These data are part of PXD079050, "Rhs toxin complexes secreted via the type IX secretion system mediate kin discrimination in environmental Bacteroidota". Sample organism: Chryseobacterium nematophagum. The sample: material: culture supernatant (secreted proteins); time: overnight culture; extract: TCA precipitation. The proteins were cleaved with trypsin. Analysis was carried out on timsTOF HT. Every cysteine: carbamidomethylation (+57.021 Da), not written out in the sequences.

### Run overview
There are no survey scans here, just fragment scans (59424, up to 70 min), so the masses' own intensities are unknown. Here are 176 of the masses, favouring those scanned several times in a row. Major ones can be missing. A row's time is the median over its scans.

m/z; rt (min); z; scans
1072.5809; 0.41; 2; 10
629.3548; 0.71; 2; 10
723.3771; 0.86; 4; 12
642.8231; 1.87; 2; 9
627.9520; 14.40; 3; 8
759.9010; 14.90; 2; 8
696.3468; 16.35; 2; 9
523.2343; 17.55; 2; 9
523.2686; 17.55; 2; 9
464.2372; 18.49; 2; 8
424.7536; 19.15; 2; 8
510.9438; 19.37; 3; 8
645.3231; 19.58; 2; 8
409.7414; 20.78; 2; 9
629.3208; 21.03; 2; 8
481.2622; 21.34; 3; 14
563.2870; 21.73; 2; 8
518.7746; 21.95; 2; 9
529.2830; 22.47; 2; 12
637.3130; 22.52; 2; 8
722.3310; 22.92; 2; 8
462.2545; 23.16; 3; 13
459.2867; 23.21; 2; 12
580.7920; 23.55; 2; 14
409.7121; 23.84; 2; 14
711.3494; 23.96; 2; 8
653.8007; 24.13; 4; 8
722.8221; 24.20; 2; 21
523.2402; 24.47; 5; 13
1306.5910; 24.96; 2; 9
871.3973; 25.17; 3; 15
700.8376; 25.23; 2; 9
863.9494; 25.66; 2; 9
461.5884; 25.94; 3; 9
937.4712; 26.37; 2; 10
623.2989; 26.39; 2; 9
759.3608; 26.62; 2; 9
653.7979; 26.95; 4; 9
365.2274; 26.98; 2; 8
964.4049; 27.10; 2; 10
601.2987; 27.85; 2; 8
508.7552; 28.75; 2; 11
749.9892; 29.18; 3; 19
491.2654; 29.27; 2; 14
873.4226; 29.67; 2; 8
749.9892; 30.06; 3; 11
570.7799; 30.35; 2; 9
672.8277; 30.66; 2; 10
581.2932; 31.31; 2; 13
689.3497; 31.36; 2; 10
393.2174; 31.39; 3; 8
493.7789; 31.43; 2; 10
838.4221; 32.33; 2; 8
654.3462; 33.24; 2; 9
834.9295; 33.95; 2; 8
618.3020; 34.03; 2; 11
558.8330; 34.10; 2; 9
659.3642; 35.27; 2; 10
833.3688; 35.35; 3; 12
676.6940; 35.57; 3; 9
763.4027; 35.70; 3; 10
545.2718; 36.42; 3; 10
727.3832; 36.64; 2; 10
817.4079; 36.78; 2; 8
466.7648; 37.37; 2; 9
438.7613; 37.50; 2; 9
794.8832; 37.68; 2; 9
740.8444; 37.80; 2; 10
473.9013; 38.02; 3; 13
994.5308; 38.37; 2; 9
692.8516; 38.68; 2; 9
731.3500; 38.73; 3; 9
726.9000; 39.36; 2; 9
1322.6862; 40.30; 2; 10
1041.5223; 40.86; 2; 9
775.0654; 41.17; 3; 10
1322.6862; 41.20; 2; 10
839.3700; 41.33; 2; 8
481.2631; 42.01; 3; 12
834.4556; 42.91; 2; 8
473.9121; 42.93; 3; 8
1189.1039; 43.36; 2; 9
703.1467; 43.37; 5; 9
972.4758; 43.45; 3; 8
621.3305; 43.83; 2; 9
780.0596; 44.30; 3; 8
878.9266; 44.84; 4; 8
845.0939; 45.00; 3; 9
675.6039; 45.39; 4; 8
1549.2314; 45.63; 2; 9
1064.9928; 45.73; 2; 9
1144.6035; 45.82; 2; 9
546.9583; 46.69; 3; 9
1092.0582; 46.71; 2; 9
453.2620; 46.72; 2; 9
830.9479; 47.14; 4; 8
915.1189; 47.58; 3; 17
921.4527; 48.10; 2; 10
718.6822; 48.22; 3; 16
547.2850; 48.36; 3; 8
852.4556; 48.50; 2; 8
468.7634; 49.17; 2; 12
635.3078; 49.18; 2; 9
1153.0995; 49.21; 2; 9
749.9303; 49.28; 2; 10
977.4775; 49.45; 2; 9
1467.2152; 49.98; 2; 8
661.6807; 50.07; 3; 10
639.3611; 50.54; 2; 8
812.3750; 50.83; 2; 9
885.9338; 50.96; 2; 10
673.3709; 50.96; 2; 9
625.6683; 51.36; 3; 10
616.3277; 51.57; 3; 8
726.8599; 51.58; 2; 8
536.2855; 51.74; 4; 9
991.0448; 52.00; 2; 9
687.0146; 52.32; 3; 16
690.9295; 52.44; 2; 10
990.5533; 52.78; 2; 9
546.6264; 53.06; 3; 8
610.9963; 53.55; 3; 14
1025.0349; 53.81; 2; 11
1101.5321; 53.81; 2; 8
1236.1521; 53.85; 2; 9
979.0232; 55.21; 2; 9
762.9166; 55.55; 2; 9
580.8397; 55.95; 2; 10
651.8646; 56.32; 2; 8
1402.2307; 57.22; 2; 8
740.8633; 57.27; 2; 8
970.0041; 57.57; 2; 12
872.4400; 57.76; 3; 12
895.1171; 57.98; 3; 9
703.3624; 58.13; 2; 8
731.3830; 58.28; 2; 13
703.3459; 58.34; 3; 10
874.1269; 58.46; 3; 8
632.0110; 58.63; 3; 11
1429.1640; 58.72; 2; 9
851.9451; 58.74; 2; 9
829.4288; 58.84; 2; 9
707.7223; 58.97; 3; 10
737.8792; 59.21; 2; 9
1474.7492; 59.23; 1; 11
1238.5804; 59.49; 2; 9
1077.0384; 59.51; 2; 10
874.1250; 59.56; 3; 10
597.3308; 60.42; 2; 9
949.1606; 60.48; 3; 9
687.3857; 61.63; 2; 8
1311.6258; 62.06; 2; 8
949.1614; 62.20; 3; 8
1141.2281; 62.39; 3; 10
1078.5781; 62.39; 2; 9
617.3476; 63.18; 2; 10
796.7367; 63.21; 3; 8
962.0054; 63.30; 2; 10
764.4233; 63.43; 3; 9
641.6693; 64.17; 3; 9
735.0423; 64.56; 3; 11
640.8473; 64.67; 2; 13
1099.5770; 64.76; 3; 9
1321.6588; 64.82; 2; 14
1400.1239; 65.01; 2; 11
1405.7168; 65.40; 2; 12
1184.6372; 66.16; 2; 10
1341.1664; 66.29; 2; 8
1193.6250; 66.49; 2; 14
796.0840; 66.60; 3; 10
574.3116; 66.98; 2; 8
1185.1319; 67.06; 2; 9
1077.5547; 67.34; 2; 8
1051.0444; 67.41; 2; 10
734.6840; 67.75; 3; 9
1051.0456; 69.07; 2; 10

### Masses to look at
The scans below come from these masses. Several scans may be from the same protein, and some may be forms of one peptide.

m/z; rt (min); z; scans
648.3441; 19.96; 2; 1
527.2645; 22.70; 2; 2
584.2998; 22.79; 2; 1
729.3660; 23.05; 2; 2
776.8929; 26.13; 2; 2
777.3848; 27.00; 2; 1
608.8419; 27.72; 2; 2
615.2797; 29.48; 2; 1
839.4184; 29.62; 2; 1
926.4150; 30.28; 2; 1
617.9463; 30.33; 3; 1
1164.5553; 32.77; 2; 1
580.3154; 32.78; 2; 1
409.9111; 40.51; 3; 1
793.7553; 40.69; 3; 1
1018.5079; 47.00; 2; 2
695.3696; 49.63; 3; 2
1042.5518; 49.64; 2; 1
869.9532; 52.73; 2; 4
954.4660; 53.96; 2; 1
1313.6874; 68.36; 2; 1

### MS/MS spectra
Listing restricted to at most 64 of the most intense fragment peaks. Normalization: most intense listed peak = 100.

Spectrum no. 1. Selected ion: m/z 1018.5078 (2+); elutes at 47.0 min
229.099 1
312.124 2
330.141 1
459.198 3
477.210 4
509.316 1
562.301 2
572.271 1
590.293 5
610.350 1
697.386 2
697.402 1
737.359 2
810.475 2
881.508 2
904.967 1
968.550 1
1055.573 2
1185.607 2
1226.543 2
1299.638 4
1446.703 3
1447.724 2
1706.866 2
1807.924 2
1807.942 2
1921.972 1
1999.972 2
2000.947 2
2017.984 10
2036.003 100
Annotation:
509.316 y4
610.350 y5
697.386 y6
810.475 y7
881.508 y8
968.550 y9
1055.573 y10
1299.638 y12
1446.703 y13
1706.866 y15
1807.924 y16
1921.972 y17
330.141 b3
477.210 b4
590.293 b5
737.359 b6
1226.543 b11
459.198 b4-H2O
562.301 a5
2036.003 parent
Best hit: NNTFIFDESSALSTFSKK (99%)
Protein: Peptidase M61 (D1632_12180, A0A3M7LA91)

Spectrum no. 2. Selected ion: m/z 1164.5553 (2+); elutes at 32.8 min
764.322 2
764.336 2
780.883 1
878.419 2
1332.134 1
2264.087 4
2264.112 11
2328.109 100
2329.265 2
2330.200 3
Annotation:
764.336 y6
2328.109 parent
Best hit: GFGALEHHESTSVVLPEM[+15.9949]M[+15.9949]PK (60%)
Protein: Peptidase M61 (D1632_12180, A0A3M7LA91), if the peptide is right

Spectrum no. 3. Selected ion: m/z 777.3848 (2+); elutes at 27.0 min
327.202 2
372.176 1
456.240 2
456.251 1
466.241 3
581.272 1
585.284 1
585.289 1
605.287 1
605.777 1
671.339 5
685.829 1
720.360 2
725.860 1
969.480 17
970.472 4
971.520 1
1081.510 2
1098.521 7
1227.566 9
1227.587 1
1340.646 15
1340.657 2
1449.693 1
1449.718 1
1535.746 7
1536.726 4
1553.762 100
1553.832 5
Annotation:
466.241 y3
581.272 y4
969.480 y7
1098.521 y8
1227.566 y9
1340.646 y10
720.360 y11²⁺
327.202 b3
456.251 b4
585.289 b5
605.287 y9-H2O²⁺
605.777 y9-NH3²⁺
1553.762 parent
372.176 int. LQ[+0.9840]E
Best hit: NVLQ[+0.9840]EPYKDQYR (99%)
Protein: Peptidase M61 (D1632_12180, A0A3M7LA91)

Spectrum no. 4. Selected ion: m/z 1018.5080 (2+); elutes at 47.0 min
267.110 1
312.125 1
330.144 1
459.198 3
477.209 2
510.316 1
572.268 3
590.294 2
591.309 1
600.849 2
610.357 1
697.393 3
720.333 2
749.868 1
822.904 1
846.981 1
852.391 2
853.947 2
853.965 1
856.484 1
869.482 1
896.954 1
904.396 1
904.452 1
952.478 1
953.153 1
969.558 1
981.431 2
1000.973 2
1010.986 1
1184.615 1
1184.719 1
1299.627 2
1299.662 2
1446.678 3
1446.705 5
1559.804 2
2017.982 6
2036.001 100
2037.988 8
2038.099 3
The same precursor as scan 1 and at about the same time. Recurring here: scan 1's b3, b4, b5, y5, y6, y12 and y13.
Annotation:
610.357 y5
697.393 y6
1184.615 y11
1299.627 y12
1446.705 y13
1559.804 y14
853.947 y15²⁺
904.452 y16²⁺
330.144 b3
477.209 b4
590.294 b5
852.391 b7
981.431 b8
952.478 y17-H2O²⁺
312.125 b3-H2O
459.198 b4-H2O
720.333 b6-NH3
2036.001 parent
Best hit: NNTFIFDESSALSTFSKK (99%)
Protein: Peptidase M61 (D1632_12180, A0A3M7LA91)

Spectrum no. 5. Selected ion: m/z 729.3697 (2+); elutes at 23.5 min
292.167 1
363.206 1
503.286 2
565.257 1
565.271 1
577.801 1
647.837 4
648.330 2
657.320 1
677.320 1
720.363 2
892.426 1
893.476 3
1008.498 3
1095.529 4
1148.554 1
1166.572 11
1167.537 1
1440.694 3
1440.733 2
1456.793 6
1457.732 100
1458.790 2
Annotation:
503.286 y4
893.476 y7
1008.498 y8
1095.529 y9
1166.572 y10
647.837 y11²⁺
292.167 b2
363.206 b3
565.257 b5
1148.554 y10-H2O
720.363 parent-H2O²⁺
1457.732 parent
Best hit: YKASDFKDNLEK (99%)
Protein: Peptidase M61 (D1632_12180, A0A3M7LA91)

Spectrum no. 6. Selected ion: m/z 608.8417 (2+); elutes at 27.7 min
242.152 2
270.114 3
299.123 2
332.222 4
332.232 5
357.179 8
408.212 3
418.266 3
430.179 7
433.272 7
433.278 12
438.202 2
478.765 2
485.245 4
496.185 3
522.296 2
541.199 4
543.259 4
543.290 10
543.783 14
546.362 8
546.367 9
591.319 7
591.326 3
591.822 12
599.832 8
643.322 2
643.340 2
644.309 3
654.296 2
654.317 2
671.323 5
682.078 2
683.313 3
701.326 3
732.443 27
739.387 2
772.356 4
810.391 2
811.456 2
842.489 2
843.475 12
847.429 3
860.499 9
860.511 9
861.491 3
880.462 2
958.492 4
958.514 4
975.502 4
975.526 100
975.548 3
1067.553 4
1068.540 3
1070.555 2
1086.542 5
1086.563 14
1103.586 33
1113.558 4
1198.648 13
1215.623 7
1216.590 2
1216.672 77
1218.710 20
Annotation:
332.232 y3
433.278 y4
546.362 y5
732.443 y6
860.499 y7
975.526 y8
1103.586 y9
242.152 b2
357.179 b3
671.323 b5
1070.555 b9
842.489 y7-H2O
843.475 y7-NH3
958.492 y8-NH3
1086.563 y9-NH3
543.290 y9-H2O²⁺
543.783 y9-NH3²⁺
654.296 b5-NH3
643.322 a5
599.832 parent-H2O²⁺
1216.672 parent
543.259 int. DQWL
Best hit: LQDQWLTGKK (99%)
Protein: Peptidase M61 (D1632_12180, A0A3M7LA91)

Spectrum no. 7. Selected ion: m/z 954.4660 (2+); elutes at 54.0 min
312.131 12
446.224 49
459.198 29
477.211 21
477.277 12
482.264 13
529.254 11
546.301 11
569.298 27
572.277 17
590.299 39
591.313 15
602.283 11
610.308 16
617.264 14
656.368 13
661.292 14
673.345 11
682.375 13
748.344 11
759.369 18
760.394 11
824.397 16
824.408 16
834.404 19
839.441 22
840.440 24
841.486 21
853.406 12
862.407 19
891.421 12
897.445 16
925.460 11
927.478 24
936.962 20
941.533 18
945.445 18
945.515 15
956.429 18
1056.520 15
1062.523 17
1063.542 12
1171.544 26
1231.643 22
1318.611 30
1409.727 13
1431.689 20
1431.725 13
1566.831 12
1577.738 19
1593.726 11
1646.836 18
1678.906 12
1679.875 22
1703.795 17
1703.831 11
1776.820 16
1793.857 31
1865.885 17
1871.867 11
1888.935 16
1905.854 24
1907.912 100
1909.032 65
Compared with scan 1, this peptide measures about 128.08 Da lighter. Shared peaks include scan 1's b4 and b5. Shifted by that mass: scan 1's y5 to 482.264 (y4 here), y6 to 569.298 (y5 here), y10 to 927.478 (y9 here), y12 to 1171.544 (y11 here), y13 to 1318.611 (y12 here).
Annotation:
482.264 y4
569.298 y5
682.375 y6
840.440 y8
927.478 y9
1056.520 y10
1171.544 y11
1318.611 y12
1431.689 y13
1793.857 y16
897.445 y16²⁺
477.211 b4
590.299 b5
1776.820 y16-NH3
312.131 b3-H2O
459.198 b4-H2O
572.277 b5-H2O
945.445 parent-H2O²⁺
1907.912 parent
Best hit: NNTFIFDESSALSTFSK (99%)
Protein: Peptidase M61 (D1632_12180, A0A3M7LA91)

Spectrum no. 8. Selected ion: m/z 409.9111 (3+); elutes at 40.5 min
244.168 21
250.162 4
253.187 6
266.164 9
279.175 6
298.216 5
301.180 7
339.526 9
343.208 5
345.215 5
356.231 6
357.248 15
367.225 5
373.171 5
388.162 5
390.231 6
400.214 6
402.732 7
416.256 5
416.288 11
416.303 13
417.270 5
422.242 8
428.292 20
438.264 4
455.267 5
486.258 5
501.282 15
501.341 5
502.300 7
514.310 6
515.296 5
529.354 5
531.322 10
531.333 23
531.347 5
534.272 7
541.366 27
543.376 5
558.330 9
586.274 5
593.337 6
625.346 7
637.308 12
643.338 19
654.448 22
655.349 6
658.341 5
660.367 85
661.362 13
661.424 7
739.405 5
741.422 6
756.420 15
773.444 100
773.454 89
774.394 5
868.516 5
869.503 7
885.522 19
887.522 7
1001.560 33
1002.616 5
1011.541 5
Annotation:
416.303 y3
531.322 y4
266.164 y4²⁺
660.367 y5
773.454 y6
1001.560 y8
501.282 y8²⁺
643.338 y5-NH3
756.420 y6-NH3
868.516 y7-H2O
869.503 y7-NH3
373.171 int. EDK
486.258 int. LEDK
Best hit: IIDILEDKIR (90%)
Protein: RNA-binding protein (D1632_12145, A0A3M7L6K9)

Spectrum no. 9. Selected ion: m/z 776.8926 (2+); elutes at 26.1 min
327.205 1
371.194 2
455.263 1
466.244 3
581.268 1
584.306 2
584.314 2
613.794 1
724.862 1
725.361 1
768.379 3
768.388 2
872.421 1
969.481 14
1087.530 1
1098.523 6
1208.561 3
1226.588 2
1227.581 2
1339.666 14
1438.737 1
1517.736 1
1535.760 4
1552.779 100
Relative to scan 3, the neutral mass is about 0.98 Da lighter. Shared peaks include that scan's b3, y3, y4, y7 and y8. Shifted by that mass: that scan's b4 to 455.263, b5 to 584.306, y9 to 1226.588, y10 to 1339.666.
Annotation:
466.244 y3
581.268 y4
872.421 y6
969.481 y7
1098.523 y8
1226.588 y9
613.794 y9²⁺
1339.666 y10
1438.737 y11
327.205 b3
455.263 b4
584.306 b5
1087.530 b9
1208.561 y9-H2O
768.379 parent-NH3²⁺
1552.779 parent
371.194 int. LQE
1227.581 y9 13C
Best hit: NVLQEPYKDQYR (99%)
Protein: Peptidase M61 (D1632_12180, A0A3M7LA91)

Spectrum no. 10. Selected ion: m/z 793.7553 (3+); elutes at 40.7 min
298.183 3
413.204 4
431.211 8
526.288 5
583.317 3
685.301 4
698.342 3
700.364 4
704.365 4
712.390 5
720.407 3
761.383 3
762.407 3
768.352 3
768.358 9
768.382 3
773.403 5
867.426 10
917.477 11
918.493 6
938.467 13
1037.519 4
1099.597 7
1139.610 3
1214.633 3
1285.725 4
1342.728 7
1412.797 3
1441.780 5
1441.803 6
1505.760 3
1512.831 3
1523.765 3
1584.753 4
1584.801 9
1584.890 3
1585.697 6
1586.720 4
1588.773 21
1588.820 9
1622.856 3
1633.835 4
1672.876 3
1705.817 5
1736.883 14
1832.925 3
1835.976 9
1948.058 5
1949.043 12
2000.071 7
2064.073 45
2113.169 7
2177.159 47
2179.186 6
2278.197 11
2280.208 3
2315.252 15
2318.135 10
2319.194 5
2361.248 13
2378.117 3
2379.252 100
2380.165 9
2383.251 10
Annotation:
768.358 y6
867.426 y7
938.467 y8
1037.519 y9
583.317 y10²⁺
698.342 y12²⁺
1523.765 y13
762.407 y13²⁺
1622.856 y14
1736.883 y15
1835.976 y16
918.493 y16²⁺
1949.043 y17
2064.073 y18
2177.159 y19
2278.197 y20
1139.610 y20²⁺
431.211 b4
1099.597 b10
1214.633 b11
1342.728 b12
1441.780 b13
1512.831 b14
704.365 y6-CH4SO
1505.760 y13-H2O
2000.071 y18-CH4SO
2113.169 y19-CH4SO
413.204 b4-H2O
526.288 b5-H2O
712.390 b13-H2O²⁺
2379.252 parent
Best hit: TTIDLVNVKDDKVAVTM[+15.9949]EFPK (99%)
Protein: Peptidase M61 (D1632_12180, A0A3M7LA91)

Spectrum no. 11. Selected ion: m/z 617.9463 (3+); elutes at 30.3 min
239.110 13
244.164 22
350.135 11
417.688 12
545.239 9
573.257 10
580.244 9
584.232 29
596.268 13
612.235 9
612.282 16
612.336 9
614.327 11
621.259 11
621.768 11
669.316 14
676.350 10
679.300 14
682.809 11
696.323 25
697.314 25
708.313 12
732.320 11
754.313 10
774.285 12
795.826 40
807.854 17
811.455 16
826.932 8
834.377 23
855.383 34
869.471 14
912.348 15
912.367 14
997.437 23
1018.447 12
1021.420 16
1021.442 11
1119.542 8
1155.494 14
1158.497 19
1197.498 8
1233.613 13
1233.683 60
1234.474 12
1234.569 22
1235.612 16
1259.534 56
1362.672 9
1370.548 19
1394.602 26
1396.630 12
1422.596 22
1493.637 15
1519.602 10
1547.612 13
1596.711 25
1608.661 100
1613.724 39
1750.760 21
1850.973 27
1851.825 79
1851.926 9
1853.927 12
Annotation:
244.164 y2
708.313 y6
855.383 y7
1018.447 y8
1155.494 y9
1613.724 y13
1750.760 y14
239.110 b2
584.232 b5
697.314 b6
834.377 b7
417.688 b7²⁺
997.437 b8
1259.534 b10
1422.596 b11
1493.637 b12
1608.661 b13
1596.711 y13-NH3
679.300 b6-H2O
621.259 b10-H2O²⁺
795.826 b13-H2O²⁺
669.316 a6
1394.602 a11
1851.825 parent
350.135 int. DYA
Best hit: THSEEIHYFDYADPK (99%)
Protein: Peptidase M61 (D1632_12180, A0A3M7LA91)

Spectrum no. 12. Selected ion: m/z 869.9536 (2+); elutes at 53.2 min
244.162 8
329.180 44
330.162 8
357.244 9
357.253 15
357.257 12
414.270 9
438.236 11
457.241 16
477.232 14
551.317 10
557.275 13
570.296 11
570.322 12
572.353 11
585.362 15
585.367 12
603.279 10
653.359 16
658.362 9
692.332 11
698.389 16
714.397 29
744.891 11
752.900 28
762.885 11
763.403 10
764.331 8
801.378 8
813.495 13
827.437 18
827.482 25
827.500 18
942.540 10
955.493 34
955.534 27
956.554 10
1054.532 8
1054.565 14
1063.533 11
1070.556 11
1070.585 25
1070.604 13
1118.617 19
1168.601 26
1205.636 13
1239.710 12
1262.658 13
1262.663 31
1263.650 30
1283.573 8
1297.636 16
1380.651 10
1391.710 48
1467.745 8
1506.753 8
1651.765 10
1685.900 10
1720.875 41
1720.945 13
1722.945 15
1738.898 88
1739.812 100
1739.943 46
Annotation:
438.236 y4
551.317 y5
698.389 y6
827.437 y7
955.493 y8
1054.565 y9
1168.601 y10
1297.636 y11
762.885 y13²⁺
329.180 b3
1506.753 y13-H2O
1738.898 parent
Best hit: TINIQ[+0.9840]NVQEFIGYAK (90%); or TINIQN[+0.9840]VQEFIGYAK (5%)
Protein: Peptidase M61 (D1632_12180, A0A3M7LA91)

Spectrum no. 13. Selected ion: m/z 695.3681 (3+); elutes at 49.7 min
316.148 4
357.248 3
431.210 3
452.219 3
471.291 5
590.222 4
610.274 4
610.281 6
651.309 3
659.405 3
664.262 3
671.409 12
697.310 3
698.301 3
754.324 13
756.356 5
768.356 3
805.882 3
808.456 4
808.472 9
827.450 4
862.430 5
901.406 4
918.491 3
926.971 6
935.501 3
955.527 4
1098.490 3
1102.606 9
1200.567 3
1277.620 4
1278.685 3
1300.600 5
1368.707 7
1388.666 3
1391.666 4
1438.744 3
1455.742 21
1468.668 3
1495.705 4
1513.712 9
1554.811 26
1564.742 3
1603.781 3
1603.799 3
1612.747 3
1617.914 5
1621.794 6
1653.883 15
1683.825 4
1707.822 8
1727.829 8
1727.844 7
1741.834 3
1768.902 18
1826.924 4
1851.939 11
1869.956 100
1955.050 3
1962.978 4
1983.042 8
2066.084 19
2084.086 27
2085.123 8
Annotation:
357.248 y3
471.291 y4
671.409 y6
808.472 y7
955.527 y8
1102.606 y9
1368.707 y11
1455.742 y12
1554.811 y13
1653.883 y14
827.450 y14²⁺
1768.902 y15
1869.956 y16
1983.042 y17
431.210 b4
1727.844 b15
1851.939 y16-H2O
926.971 y16-NH3²⁺
2084.086 parent
316.148 int. TDV
Best hit: TITDVVSHEFFHTVNPLK (99%)
Protein: Peptidase M61 (D1632_12180, A0A3M7LA91)

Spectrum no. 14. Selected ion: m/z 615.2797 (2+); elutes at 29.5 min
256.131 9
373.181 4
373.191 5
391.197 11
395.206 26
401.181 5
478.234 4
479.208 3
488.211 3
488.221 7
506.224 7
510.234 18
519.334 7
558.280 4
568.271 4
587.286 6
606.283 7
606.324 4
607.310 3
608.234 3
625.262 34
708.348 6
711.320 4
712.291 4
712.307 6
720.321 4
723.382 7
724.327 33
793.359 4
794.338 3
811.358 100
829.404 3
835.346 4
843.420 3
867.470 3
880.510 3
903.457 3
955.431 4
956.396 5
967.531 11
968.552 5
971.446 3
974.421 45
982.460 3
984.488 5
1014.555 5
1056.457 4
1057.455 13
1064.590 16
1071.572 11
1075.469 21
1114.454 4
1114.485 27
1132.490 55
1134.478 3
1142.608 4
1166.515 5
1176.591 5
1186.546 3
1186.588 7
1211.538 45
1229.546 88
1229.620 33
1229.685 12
Annotation:
395.206 y3
510.234 y4
625.262 y5
724.327 y6
811.358 y7
974.421 y8
1075.469 y9
1132.490 y10
256.131 b3
506.224 b5
720.321 b7
835.346 b8
608.234 y5-NH3
794.338 y7-NH3
1057.455 y9-H2O
1114.485 y10-H2O
401.181 b4-H2O
488.211 b5-H2O
587.286 b6-H2O
478.234 a5
1229.546 parent
Best hit: PGTYSVDDYGR (99%)
Protein: Peptidase M61 (D1632_12180, A0A3M7LA91)

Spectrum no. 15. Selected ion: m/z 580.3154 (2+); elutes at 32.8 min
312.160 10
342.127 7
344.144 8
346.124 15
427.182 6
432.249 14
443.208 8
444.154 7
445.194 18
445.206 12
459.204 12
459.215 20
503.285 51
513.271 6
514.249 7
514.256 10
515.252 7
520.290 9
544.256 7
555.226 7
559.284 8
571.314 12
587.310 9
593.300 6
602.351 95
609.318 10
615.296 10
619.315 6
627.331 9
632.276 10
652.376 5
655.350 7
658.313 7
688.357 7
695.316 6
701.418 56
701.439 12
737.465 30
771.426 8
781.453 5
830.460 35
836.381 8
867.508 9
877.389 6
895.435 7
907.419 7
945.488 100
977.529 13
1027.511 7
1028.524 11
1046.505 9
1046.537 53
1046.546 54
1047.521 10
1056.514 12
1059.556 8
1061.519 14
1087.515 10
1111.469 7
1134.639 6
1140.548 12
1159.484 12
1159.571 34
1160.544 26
Annotation:
432.249 y4
503.285 y5
602.351 y6
701.418 y7
830.460 y8
945.488 y9
1046.537 y10
459.204 b4
1028.524 y10-H2O
571.314 parent-H2O²⁺
344.144 int. DEV
346.124 int. TDE
445.194 int. TDEV
Best hit: ITDEVVALDGK (99%)
Protein: Peptidase M61 (D1632_12180, A0A3M7LA91)

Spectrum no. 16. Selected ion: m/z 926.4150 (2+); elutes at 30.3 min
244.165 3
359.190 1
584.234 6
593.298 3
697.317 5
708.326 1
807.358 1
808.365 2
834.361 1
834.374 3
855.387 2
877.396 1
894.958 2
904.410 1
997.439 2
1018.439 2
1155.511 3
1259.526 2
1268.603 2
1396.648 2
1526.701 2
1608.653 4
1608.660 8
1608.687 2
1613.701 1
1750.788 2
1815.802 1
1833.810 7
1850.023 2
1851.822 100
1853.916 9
The same neutral mass as scan 11, at another charge and at about the same time. The peaks in common include that scan's b13, y2, y6, y7, y8, y9, y13 and y14.
Annotation:
244.165 y2
359.190 y3
593.298 y5
708.326 y6
855.387 y7
1018.439 y8
1155.511 y9
1268.603 y10
1526.701 y12
1613.701 y13
807.358 y13²⁺
1750.788 y14
584.234 b5
697.317 b6
834.374 b7
997.439 b8
1259.526 b10
1608.660 b13
1851.822 parent
Best hit: THSEEIHYFDYADPK (99%)
Protein: Peptidase M61 (D1632_12180, A0A3M7LA91)

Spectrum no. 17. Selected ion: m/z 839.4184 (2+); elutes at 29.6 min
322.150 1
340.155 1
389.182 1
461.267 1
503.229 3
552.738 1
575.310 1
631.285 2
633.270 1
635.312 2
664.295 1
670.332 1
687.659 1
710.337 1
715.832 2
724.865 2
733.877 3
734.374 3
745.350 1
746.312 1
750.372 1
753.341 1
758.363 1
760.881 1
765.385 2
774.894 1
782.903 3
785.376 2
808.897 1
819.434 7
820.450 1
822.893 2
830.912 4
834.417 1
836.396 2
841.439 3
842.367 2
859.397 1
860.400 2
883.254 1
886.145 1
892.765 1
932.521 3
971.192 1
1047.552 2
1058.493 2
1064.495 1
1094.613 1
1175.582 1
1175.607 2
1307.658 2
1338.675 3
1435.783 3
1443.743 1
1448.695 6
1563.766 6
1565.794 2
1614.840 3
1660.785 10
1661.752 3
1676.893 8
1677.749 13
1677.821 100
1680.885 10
Annotation:
461.267 y4
575.310 y5
819.434 y7
932.521 y8
1047.552 y9
1175.607 y10
1338.675 y11
733.877 y12²⁺
1563.766 y13
340.155 b3
503.229 b4
631.285 b5
746.312 b6
859.397 b7
1448.695 y12-H2O
724.865 y12-H2O²⁺
322.150 b3-H2O
842.367 b7-NH3
830.912 parent-NH3²⁺
1677.821 parent
734.374 y12²⁺ 13C
860.400 b7 13C
Best hit: NPQYQDLPFNKGEK (99%)
Protein: RNA-binding protein (D1632_12145, A0A3M7L6K9)

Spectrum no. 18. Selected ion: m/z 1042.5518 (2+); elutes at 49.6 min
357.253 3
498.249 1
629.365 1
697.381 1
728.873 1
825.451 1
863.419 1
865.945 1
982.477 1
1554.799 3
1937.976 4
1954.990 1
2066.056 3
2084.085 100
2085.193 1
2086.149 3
Annotation:
357.253 y3
1554.799 y13
982.477 b9
1937.976 b17
2084.085 parent
Best hit: TITDVVSHEFFHTVNPLK (60%)
Protein: Peptidase M61 (D1632_12180, A0A3M7LA91), if the peptide is right

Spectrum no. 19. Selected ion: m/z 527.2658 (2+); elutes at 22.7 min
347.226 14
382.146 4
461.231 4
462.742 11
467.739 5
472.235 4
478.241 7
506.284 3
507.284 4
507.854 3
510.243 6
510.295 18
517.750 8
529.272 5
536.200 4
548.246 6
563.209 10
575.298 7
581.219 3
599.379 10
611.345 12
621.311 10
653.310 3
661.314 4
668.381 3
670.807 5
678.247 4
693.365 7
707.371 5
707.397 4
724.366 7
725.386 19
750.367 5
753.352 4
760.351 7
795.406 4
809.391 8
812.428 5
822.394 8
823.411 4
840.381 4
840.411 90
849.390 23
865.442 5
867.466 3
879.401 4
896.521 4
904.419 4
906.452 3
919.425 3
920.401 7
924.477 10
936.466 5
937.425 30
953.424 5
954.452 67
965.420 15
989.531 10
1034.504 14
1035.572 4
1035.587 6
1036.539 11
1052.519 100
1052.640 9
Annotation:
347.226 y3
510.295 y4
611.345 y5
725.386 y6
840.411 y7
954.452 y8
707.371 y6-H2O
822.394 y7-H2O
937.425 y8-NH3
Best hit: VNDNTYSLK (99%)
Protein: Peptidase M61 (D1632_12180, A0A3M7LA91)

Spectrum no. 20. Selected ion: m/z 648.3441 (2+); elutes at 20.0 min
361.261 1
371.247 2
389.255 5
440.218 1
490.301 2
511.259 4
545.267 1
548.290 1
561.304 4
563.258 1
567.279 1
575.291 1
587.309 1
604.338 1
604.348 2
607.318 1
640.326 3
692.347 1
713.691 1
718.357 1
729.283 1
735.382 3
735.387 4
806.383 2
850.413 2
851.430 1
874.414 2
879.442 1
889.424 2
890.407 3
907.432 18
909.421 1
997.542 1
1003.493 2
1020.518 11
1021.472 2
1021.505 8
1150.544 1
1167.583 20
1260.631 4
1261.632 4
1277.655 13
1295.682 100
Annotation:
490.301 y4
604.338 y5
735.382 y6
850.413 y7
1020.518 y9
1167.583 y10
389.255 b3
561.304 b5
692.347 b6
806.383 b7
907.432 b8
1021.472 b9
575.291 b10²⁺
587.309 y5-NH3
718.357 y6-NH3
1003.493 y9-NH3
1150.544 y10-NH3
371.247 b3-H2O
889.424 b8-H2O
890.407 b8-NH3
361.261 a3
879.442 a8
1295.682 parent
Best hit: KFLGDMNTNKK (99%)
Protein: Peptidase M61 (D1632_12180, A0A3M7LA91)

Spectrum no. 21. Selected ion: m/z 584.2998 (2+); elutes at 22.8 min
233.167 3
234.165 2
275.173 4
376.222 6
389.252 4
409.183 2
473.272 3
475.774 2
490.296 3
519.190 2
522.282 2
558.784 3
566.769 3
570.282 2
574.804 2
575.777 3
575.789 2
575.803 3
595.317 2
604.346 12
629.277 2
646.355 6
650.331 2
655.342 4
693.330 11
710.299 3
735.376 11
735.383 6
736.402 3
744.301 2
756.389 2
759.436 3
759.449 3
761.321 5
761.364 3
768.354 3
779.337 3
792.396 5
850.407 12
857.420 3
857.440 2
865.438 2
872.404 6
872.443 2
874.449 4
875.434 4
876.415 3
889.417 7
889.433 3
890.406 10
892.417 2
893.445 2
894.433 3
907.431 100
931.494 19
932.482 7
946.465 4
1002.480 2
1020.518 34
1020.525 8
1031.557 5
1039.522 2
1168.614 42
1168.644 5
Compared with scan 20, the neutral mass is about 128.09 Da lighter. Shared peaks include that scan's y4, y5, y6, y7 and y9. Moved by the same mass: that scan's b8 to 779.337 (b7 here).
Annotation:
389.252 y3
490.296 y4
604.346 y5
735.383 y6
850.407 y7
907.431 y8
1020.518 y9
779.337 b7
473.272 y4-NH3
889.417 y8-H2O
890.406 y8-NH3
761.321 b7-H2O
233.167 a2
575.777 parent-NH3²⁺
Best hit: FLGDMNTNKK (99%)
Protein: Peptidase M61 (D1632_12180, A0A3M7LA91)

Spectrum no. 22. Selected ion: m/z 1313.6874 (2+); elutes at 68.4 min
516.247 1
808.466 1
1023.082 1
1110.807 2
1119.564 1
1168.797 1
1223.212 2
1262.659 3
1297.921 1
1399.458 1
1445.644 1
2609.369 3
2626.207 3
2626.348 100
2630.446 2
Annotation:
808.466 y7
2626.348 parent
Best hit: DAIDKTITDVVSHEFFHTVNPLK (60%)
Protein: Peptidase M61 (D1632_12180, A0A3M7LA91), if the peptide is right

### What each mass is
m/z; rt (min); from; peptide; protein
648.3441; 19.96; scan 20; KFLGDMNTNKK; Peptidase M61 (A0A3M7LA91)
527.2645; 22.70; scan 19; VNDNTYSLK; Peptidase M61 (A0A3M7LA91)
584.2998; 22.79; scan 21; FLGDMNTNKK; Peptidase M61 (A0A3M7LA91)
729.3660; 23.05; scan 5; YKASDFKDNLEK; Peptidase M61 (A0A3M7LA91)
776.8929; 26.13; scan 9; NVLQEPYKDQYR; Peptidase M61 (A0A3M7LA91)
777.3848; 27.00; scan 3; NVLQ[+0.9840]EPYKDQYR; Peptidase M61 (A0A3M7LA91)
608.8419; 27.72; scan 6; LQDQWLTGKK; Peptidase M61 (A0A3M7LA91)
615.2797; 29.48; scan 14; PGTYSVDDYGR; Peptidase M61 (A0A3M7LA91)
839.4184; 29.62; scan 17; NPQYQDLPFNKGEK; RNA-binding protein (A0A3M7L6K9)
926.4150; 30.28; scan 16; THSEEIHYFDYADPK; Peptidase M61 (A0A3M7LA91)
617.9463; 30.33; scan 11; THSEEIHYFDYADPK; Peptidase M61 (A0A3M7LA91)
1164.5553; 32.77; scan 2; GFGALEHHESTSVVLPEM[+15.9949]M[+15.9949]PK (uncertain); Peptidase M61 (A0A3M7LA91), if the peptide is right
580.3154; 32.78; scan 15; ITDEVVALDGK; Peptidase M61 (A0A3M7LA91)
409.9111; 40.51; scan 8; IIDILEDKIR; RNA-binding protein (A0A3M7L6K9)
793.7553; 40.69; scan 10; TTIDLVNVKDDKVAVTM[+15.9949]EFPK; Peptidase M61 (A0A3M7LA91)
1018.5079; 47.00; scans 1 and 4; NNTFIFDESSALSTFSKK; Peptidase M61 (A0A3M7LA91)
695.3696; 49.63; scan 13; TITDVVSHEFFHTVNPLK; Peptidase M61 (A0A3M7LA91)
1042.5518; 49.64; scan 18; TITDVVSHEFFHTVNPLK (uncertain); Peptidase M61 (A0A3M7LA91), if the peptide is right
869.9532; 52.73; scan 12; TINIQ[+0.9840]NVQEFIGYAK (site uncertain); Peptidase M61 (A0A3M7LA91)
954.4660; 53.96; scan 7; NNTFIFDESSALSTFSK; Peptidase M61 (A0A3M7LA91)
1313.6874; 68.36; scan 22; DAIDKTITDVVSHEFFHTVNPLK (uncertain); Peptidase M61 (A0A3M7LA91), if the peptide is right

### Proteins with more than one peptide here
- Scans 1, 3, 4, 5, 6, 7, 9, 10, 11, 12, 13, 14, 15, 16, 19, 20 and 21: 14 peptides of Peptidase M61 (D1632_12180, A0A3M7LA91). These scans cover residues 23-43, 58-68, 88-96, 226-237, 244-254, 297-329, 386-397, 510-527, 532-557 and 609-618 of its 618 residues. Scans 2, 18 and 22 may belong here too.
- Scans 8 and 17: 2 peptides of RNA-binding protein (D1632_12145, A0A3M7L6K9). These scans cover residues 133-146 and 263-272 of its 274 residues.